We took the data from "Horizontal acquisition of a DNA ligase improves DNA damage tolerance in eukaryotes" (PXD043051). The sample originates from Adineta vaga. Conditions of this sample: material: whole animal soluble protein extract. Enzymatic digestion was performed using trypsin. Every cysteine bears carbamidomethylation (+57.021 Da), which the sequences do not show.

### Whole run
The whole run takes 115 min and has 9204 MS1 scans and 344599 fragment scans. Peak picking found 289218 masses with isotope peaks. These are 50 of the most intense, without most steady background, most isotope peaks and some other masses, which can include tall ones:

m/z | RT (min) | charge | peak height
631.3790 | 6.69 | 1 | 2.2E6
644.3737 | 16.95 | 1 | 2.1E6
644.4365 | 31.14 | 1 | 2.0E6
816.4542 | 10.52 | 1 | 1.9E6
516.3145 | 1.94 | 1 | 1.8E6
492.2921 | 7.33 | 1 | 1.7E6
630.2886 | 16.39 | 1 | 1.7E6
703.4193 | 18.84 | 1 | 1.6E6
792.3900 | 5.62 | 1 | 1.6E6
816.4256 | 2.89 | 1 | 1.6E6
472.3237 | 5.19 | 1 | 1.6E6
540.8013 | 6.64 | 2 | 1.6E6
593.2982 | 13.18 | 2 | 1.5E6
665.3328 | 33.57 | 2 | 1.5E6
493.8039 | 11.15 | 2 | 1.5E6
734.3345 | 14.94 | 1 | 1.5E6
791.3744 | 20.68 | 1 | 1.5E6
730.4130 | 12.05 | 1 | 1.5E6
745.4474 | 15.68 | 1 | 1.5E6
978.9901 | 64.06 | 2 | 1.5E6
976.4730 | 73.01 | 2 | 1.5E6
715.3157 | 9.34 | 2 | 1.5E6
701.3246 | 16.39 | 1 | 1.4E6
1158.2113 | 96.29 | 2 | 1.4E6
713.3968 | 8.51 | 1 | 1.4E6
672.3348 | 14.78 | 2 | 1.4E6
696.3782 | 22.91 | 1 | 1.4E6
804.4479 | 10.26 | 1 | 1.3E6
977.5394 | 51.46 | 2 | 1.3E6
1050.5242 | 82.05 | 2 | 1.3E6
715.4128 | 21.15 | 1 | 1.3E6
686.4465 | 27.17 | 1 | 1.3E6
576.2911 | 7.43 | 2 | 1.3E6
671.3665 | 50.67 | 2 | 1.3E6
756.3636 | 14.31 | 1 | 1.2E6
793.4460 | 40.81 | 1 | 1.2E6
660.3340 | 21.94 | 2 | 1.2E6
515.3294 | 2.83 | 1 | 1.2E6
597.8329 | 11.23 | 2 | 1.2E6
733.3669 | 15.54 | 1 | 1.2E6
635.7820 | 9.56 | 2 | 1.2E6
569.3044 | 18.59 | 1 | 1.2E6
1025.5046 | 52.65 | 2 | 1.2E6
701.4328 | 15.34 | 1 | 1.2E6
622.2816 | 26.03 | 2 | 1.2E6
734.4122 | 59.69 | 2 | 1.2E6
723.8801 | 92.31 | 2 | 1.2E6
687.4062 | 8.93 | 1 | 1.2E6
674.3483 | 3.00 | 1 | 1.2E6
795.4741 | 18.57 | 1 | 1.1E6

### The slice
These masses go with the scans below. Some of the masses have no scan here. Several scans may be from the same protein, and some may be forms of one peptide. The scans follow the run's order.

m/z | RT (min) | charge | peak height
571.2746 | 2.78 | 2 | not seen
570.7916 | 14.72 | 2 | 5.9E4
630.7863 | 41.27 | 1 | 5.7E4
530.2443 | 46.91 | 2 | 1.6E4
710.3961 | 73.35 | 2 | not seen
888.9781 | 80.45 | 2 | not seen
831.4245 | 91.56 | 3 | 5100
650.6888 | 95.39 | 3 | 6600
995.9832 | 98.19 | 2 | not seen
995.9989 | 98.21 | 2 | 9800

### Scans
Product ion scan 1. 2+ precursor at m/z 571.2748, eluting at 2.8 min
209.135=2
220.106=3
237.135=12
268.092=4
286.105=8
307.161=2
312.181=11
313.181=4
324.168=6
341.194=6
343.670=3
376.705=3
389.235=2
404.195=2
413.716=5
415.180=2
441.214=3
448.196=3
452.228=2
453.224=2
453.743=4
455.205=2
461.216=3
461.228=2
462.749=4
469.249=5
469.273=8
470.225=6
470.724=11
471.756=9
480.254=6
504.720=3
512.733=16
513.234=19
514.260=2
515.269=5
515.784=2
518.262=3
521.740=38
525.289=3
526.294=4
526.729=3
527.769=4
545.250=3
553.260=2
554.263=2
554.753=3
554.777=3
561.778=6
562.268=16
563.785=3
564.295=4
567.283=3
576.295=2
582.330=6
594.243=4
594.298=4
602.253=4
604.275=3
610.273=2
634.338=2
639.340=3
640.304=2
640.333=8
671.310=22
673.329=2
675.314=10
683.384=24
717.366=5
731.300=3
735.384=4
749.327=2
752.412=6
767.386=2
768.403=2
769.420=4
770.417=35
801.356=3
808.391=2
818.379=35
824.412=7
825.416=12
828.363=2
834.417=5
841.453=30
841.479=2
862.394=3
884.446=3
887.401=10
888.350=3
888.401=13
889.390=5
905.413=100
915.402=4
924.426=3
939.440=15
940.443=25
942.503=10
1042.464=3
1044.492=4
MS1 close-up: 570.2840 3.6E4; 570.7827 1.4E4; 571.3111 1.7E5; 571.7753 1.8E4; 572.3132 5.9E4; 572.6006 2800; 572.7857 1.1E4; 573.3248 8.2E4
Proposed sequence: VHSFTEEHR [0.90]
Protein: Cystatin domain-containing protein (BJG266_LOCUS48411, A0A815Z510, Adineta steineri)
Assignments:
- 905.413: y7
- 521.740: y8(2+)
- 818.379: y6
- 671.310: y5
- 513.234: y8-H2O(2+)+i
- 512.733: y8-H2O(2+)
- 562.268: prec-H2O(2+)
- 237.135: b2
- 312.181: y2
- 887.401: y7-H2O
- 324.168: b3
- 801.356: y6-NH3
- 1042.464: y8
- 453.224: b4-H2O

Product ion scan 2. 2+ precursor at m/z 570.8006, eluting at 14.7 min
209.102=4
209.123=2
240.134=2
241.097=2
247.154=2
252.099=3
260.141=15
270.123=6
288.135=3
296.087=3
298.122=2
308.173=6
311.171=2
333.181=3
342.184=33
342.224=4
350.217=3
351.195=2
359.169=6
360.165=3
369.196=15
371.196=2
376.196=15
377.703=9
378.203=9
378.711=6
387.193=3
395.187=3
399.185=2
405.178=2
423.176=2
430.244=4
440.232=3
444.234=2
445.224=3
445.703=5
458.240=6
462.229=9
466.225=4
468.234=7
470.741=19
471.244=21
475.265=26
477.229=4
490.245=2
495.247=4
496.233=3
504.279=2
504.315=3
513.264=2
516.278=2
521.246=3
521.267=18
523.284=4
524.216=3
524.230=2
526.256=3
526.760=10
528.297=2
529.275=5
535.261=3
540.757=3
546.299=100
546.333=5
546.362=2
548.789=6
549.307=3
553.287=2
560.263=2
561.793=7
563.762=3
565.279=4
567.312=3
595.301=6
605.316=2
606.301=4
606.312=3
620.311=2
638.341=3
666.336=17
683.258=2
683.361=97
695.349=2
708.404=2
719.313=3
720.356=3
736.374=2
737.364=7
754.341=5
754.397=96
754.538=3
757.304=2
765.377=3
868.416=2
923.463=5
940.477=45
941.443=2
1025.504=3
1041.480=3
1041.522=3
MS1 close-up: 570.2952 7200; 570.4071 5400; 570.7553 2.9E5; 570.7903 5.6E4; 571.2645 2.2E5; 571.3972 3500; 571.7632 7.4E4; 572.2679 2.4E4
Proposed sequence: VTWAHAVNSR [0.99]
Protein: Menorin-like domain-containing protein (BJG266_LOCUS35006, A0A815HAT9, Adineta steineri)
Assignments:
- 546.299: y5
- 683.361: y6
- 754.397: y7
- 940.477: y8
- 342.184: y6(2+)
- 475.265: y4
- 471.244: y8(2+)+i
- 470.741: y8(2+)
- 521.267: y9(2+)
- 666.336: b6
- 376.196: y3
- 260.141: internal TW-CO
- 369.196: b3-H2O
- 462.229: y8-NH3(2+)
- 377.703: y7(2+)
- 561.793: prec-H2O(2+)
- 737.364: y7-NH3
- 359.169: y3-NH3
- 308.173: internal HAV
- 458.240: b4
- 270.123: internal TW-H2O
- 595.301: b5
- 529.275: y5-NH3
- 430.244: a4
- 209.102: internal AH
- 496.233: internal TWAH
- 1041.522: y9
- 440.232: b8(2+)
- 288.135: internal TW
- 638.341: a6
- 333.181: y6-H2O(2+)
- 528.297: y5-H2O

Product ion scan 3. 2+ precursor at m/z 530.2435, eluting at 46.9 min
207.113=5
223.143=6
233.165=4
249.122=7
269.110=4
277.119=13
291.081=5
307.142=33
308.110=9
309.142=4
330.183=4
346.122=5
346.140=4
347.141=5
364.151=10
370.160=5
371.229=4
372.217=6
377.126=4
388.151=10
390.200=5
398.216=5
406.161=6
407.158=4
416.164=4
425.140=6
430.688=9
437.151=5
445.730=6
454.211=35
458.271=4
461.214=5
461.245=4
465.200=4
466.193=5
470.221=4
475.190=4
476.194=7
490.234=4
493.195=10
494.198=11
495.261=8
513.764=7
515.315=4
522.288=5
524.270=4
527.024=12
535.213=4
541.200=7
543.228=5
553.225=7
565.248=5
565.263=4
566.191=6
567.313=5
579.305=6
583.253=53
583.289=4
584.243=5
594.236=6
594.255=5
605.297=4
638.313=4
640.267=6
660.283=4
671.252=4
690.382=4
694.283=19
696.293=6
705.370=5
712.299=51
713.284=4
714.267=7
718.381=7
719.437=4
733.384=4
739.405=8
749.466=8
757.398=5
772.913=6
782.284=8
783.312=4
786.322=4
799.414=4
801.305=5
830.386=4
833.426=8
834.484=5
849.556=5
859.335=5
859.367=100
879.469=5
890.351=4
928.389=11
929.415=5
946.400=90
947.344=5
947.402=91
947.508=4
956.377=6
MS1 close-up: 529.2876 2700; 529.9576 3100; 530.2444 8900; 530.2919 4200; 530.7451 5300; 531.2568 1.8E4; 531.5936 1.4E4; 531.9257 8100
Proposed sequence: ISFEEFCK [0.98]
Protein: EF-hand domain-containing protein (EDS130_LOCUS12674, A0A814DIF3, Adineta ricciae)
Assignments:
- 859.367: y6
- 947.402: y7+i
- 946.400: y7
- 583.253: y4
- 712.299: y5
- 454.211: y3
- 307.142: y2
- 694.283: y5-H2O
- 277.119: internal FE
- 928.389: y7-H2O
- 493.195: internal SFEE
- 388.151: internal FEE-H2O
- 364.151: internal SFE
- 249.122: internal FE-CO
- 553.225: internal FEEF
- 406.161: internal FEE
- 566.191: internal EEFC
- 565.248: y4-H2O
- 437.151: internal EFC
- 346.140: internal SFE-H2O
- 330.183: b3-H2O

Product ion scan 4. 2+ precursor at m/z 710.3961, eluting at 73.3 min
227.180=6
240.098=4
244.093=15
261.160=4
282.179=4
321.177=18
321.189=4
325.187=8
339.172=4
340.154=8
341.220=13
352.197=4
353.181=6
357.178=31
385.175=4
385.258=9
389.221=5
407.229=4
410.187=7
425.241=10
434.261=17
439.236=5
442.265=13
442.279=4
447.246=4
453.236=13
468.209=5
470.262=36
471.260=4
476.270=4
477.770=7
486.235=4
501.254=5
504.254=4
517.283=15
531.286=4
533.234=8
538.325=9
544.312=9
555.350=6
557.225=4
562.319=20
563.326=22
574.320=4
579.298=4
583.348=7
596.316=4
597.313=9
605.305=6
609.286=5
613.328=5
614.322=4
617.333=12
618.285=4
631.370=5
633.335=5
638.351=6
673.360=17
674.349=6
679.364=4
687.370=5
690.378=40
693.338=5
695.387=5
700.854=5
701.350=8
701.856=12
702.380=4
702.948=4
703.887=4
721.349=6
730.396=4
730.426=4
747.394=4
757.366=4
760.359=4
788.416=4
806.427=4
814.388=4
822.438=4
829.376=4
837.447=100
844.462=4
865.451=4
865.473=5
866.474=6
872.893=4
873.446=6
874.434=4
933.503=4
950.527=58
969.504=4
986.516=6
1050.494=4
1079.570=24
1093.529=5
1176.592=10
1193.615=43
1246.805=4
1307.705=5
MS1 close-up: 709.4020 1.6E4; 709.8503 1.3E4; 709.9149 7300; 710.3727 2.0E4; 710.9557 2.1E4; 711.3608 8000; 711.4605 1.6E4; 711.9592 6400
Proposed sequence: LLNELFQQISSK [0.95]
Protein: Uncharacterized protein (OXD698_LOCUS15294, A0A818YBY4, Adineta steineri)
Assignments:
- 837.447: y7
- 950.527: y8
- 1193.615: y10
- 690.378: y6
- 470.262: b4
- 357.178: internal LNE
- 1079.570: y9
- 562.319: y5
- 321.177: y3
- 434.261: y4
- 673.360: y6-NH3
- 244.093: internal NE
- 442.265: a4
- 341.220: b3
- 453.236: b4-NH3
- 1176.592: y10-NH3
- 544.312: y5-H2O
- 597.313: y10(2+)
- 583.348: b5
- 555.350: a5
- 389.221: internal LFQ
- 933.503: y8-NH3
- 531.286: y9-H2O(2+)
- 261.160: internal LF
- 969.504: b8-NH3

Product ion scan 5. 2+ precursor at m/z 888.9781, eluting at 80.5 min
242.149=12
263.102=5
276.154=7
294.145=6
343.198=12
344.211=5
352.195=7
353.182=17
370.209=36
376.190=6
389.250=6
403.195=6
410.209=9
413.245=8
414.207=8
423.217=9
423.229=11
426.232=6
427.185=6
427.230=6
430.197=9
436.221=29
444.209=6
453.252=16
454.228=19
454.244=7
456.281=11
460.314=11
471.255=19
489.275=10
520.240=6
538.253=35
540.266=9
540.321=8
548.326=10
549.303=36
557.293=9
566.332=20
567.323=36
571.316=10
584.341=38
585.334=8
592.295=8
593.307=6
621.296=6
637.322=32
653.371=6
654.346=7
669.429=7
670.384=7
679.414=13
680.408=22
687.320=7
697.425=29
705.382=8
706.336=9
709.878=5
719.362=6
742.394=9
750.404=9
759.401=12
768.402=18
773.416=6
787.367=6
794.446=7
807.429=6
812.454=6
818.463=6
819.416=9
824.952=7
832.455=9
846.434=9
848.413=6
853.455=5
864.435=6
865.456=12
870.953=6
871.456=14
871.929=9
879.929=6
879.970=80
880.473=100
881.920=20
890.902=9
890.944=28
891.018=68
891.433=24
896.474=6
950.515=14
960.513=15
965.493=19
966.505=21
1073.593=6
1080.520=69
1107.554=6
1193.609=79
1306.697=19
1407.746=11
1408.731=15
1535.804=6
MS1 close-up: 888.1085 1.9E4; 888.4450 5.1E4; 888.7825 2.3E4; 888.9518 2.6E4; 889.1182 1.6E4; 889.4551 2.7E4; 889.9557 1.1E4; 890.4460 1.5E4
Proposed sequence: QLQTLLDTNIVDFEK [0.99]
Protein: Uncharacterized protein (OXD698_LOCUS15294, A0A818YBY4, Adineta steineri)
Assignments:
- 880.473: prec-NH3(2+)
- 879.970: prec-H2O(2+)
- 1193.609: y10
- 1080.520: y9
- 584.341: b5
- 370.209: b3
- 567.323: b5-NH3
- 538.253: y4
- 637.322: y5
- 697.425: b6
- 680.408: b6-NH3
- 566.332: b5-H2O
- 471.255: b4
- 1306.697: y11
- 454.228: b4-NH3
- 965.493: y8
- 768.402: y13(2+)
- 353.182: b3-NH3
- 453.252: b4-H2O
- 679.414: b6-H2O
- 343.198: internal LQT
- 242.149: b2
- 759.401: y13-H2O(2+)
- 423.229: y3
- 456.281: internal LQTL
- 1407.746: y12
- 846.434: y7-H2O
- 750.404: y6
- 352.195: b3-H2O
- 276.154: y2
- 824.952: y14(2+)
- 669.429: a6
- 794.446: b7-H2O
- 520.240: y4-H2O
- 1535.804: y13
- 864.435: y7
- 896.474: b8-NH3
- 812.454: b7
- 444.209: internal LDTN
- 263.102: internal DF

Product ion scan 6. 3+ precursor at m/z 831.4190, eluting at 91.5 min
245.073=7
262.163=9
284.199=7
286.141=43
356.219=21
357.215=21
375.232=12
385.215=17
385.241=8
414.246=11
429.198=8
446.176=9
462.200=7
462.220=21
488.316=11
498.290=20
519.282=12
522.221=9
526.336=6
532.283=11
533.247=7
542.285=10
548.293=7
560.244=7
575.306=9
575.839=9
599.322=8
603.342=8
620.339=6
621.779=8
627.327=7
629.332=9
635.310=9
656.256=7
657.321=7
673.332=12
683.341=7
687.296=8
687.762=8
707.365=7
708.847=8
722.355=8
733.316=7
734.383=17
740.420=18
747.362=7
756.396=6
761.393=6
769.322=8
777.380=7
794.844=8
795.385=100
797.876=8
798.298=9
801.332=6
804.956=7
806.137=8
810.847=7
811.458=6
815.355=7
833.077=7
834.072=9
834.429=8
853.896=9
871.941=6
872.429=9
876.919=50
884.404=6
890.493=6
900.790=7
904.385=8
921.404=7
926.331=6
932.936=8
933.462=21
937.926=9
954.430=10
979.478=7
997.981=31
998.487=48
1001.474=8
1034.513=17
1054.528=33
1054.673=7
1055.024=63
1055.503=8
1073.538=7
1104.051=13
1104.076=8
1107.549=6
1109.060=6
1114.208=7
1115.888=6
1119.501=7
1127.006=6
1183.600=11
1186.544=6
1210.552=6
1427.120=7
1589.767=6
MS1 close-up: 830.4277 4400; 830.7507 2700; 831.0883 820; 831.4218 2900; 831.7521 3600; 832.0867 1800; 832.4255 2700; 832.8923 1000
Proposed sequence: no peptide assigned

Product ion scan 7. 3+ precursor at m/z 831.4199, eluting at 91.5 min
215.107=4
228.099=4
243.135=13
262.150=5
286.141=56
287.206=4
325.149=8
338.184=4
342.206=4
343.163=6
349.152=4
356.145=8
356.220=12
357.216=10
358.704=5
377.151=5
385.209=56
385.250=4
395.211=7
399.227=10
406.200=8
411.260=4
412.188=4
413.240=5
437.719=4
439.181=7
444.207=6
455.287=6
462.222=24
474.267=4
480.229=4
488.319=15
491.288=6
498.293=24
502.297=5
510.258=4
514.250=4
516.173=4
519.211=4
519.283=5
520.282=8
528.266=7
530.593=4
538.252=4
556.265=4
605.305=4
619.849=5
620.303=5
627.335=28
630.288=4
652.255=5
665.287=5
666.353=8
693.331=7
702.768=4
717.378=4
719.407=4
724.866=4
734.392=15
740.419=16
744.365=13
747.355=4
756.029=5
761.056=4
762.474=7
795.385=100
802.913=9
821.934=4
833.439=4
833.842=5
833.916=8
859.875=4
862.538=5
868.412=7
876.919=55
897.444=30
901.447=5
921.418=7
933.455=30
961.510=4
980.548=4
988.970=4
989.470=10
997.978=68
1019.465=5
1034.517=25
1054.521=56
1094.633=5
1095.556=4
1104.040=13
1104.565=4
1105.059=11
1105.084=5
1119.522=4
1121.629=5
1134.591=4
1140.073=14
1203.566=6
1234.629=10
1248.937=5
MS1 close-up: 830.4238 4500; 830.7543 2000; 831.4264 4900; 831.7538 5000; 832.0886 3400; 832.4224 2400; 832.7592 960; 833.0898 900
Proposed sequence: no confident match

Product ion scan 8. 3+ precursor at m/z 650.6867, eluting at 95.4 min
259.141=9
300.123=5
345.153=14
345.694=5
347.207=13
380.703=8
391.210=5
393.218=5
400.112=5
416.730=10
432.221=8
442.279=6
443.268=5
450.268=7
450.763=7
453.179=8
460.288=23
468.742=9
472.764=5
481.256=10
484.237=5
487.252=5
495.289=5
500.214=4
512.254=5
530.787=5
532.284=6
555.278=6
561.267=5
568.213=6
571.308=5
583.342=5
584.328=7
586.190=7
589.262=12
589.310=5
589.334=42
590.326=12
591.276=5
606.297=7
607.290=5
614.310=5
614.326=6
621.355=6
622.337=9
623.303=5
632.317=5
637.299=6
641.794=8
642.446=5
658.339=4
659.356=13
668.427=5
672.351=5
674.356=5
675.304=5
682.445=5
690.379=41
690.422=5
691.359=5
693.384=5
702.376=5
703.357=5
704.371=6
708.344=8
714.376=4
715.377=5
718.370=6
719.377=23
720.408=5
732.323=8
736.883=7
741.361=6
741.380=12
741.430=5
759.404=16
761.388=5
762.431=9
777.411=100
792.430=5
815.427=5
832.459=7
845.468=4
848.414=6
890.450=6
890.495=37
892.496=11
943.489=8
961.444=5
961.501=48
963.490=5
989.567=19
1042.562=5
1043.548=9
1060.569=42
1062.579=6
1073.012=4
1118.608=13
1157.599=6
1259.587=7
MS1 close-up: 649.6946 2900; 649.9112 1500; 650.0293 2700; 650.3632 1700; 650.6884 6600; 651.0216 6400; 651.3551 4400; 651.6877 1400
Proposed sequence: DKFSQLLEVISSE[+14.0157]IASR[+14.0157] [0.70]
Protein: Uncharacterized protein (OXD698_LOCUS15294, A0A818YBY4, Adineta steineri), if the peptide is right
Assignments:
- 777.411: y7
- 961.501: b8
- 1060.569: b9
- 690.379: y6
- 890.495: y8
- 719.377: b6
- 460.288: y4
- 989.567: y9
- 759.404: y7-H2O
- 347.207: y3
- 1118.608: y10
- 589.262: b5-NH3
- 416.730: b7(2+)
- 481.256: b8(2+)
- 259.141: y2-NH3
- 622.337: b11-NH3(2+)
- 1043.548: b9-NH3
- 943.489: b8-H2O
- 606.297: b5
- 736.883: b13-H2O(2+)
- 832.459: b7
- 442.279: y4-H2O
- 1042.562: b9-H2O
- 674.356: b12(2+)
- 345.694: y6(2+)
- 443.268: y4-NH3
- 530.787: b9(2+)
- 495.289: y9(2+)
- 815.427: b7-NH3
- 845.468: y15-NH3(2+)

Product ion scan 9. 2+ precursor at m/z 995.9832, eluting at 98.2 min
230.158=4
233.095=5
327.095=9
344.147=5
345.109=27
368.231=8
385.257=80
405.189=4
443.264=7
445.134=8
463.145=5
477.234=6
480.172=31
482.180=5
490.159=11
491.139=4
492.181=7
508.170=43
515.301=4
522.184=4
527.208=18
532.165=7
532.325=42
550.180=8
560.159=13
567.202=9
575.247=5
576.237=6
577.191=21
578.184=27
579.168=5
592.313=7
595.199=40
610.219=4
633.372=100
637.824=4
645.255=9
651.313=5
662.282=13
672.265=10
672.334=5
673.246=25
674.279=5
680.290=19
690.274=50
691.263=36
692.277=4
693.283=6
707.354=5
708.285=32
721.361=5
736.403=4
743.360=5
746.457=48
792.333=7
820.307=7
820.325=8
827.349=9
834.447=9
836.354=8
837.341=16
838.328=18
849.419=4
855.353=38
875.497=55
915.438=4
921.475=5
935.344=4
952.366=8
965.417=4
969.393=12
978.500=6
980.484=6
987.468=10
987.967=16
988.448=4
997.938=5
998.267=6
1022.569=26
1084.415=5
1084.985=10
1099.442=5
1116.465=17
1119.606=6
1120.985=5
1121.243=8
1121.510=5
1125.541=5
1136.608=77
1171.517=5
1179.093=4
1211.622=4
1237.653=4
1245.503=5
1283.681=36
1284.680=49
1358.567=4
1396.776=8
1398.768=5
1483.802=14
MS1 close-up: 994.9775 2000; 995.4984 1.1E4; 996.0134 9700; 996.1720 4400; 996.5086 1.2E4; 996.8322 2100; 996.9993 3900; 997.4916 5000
Proposed sequence: N[+0.9840]DNYSLFNFEITFPIR [0.85]; alternatively NDN[+0.9840]YSLFNFEITFPIR [0.15]
Protein: Menorin-like domain-containing protein (BJG266_LOCUS35006, A0A815HAT9, Adineta steineri)
Assignments, taking the likeliest candidate:
- 633.372: y5
- 385.257: y3
- 1136.608: y9
- 875.497: y7
- 690.274: b6-H2O
- 1284.680: y10+i
- 746.457: y6
- 508.170: b4
- 532.325: y4
- 595.199: b5
- 855.353: b7
- 1283.681: y10
- 691.263: b6-NH3
- 708.285: b6
- 480.172: a4
- 345.109: b3
- 1022.569: y8
- 577.191: b5-H2O
- 680.290: a6
- 838.328: b7-NH3
- 1116.465: b9
- 987.967: prec-NH3(2+)+i
- 837.341: b7-H2O
- 1483.802: y12
- 969.393: b8
- 490.159: b4-H2O
- 987.468: prec-NH3(2+)
- 327.095: b3-H2O
- 567.202: a5
- 368.231: y3-NH3
- 952.366: b8-NH3
- 1396.776: y11
- 1099.442: b9-NH3
- 1245.503: b10
- 491.139: b4-NH3
- 515.301: y4-NH3

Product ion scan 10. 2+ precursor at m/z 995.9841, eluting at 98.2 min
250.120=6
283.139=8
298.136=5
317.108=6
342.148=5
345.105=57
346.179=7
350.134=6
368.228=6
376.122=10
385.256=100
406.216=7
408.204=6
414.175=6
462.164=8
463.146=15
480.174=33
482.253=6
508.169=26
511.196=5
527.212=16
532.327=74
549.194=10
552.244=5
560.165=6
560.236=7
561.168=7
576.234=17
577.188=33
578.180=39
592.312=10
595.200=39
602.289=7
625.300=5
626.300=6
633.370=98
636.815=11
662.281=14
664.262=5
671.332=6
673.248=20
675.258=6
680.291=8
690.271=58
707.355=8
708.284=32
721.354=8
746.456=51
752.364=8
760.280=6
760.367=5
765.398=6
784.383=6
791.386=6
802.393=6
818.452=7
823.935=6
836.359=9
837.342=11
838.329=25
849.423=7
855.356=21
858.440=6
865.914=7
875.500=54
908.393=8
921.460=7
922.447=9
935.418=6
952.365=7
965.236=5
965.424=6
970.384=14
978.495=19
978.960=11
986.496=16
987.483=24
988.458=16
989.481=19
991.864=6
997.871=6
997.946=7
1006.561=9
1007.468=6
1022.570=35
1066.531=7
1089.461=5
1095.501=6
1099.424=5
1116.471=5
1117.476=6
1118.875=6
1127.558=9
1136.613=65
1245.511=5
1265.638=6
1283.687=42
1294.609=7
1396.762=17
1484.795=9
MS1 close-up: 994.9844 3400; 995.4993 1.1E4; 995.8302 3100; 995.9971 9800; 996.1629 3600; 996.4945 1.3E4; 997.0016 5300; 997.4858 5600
Same precursor as scan 9 and at about the same time. The peaks in common include scan 9's y4, y5, y6, y7, y8, y9, y10 and y11.
Proposed sequence: N[+0.9840]DNYSLFNFEITFPIR [0.85]; alternatively NDN[+0.9840]YSLFNFEITFPIR [0.10]
Protein: Menorin-like domain-containing protein (BJG266_LOCUS35006, A0A815HAT9, Adineta steineri)
Assignments, taking the likeliest candidate:
- 385.256: y3
- 633.370: y5
- 532.327: y4
- 1136.613: y9
- 690.271: b6-H2O
- 345.105: b3
- 875.500: y7
- 746.456: y6
- 1283.687: y10
- 595.200: b5
- 578.180: b5-NH3
- 1022.570: y8
- 577.188: b5-H2O
- 480.174: a4
- 708.284: b6
- 508.169: b4
- 838.329: b7-NH3
- 855.356: b7
- 1396.762: y11
- 837.342: b7-H2O
- 680.291: a6
- 346.179: internal TFP
- 952.365: b8-NH3
- 317.108: a3
- 368.228: y3-NH3
- 1117.476: b9+i
- 823.935: y13(2+)
- 1116.471: b9
- 1245.511: b10

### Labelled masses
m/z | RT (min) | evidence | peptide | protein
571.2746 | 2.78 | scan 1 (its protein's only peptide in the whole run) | VHSFTEEHR | Cystatin domain-containing protein (A0A815Z510) (rests on one peptide)
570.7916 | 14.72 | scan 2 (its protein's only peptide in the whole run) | VTWAHAVNSR | Menorin-like domain-containing protein (A0A815HAT9) (rests on one peptide)
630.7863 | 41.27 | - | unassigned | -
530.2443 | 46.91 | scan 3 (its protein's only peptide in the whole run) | ISFEEFCK | EF-hand domain-containing protein (A0A814DIF3) (rests on one peptide)
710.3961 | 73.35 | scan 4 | LLNELFQQISSK | Uncharacterized protein (A0A818YBY4)
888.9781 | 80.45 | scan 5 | QLQTLLDTNIVDFEK | Uncharacterized protein (A0A818YBY4)
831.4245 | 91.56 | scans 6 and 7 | unassigned | -
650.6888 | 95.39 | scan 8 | DKFSQLLEVISSE[+14.0157]IASR[+14.0157] (uncertain) | Uncharacterized protein (A0A818YBY4), if the peptide is right
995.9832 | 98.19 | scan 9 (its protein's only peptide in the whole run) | N[+0.9840]DNYSLFNFEITFPIR (site uncertain) | Menorin-like domain-containing protein (A0A815HAT9) (rests on one peptide)
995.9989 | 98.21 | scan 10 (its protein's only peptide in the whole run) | N[+0.9840]DNYSLFNFEITFPIR (site uncertain) | Menorin-like domain-containing protein (A0A815HAT9) (rests on one peptide)

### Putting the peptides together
- Scans 2, 9 and 10: 2 peptides of Menorin-like domain-containing protein (BJG266_LOCUS35006, A0A815HAT9, Adineta steineri). These scans cover residues 26-35 and 189-204 of its 488 residues.
- Scans 4 and 5: 2 peptides of Uncharacterized protein (OXD698_LOCUS15294, A0A818YBY4, Adineta steineri). These scans cover residues 1330-1344 and 4364-4375 of its 4771 residues. Scan 8 may belong here too.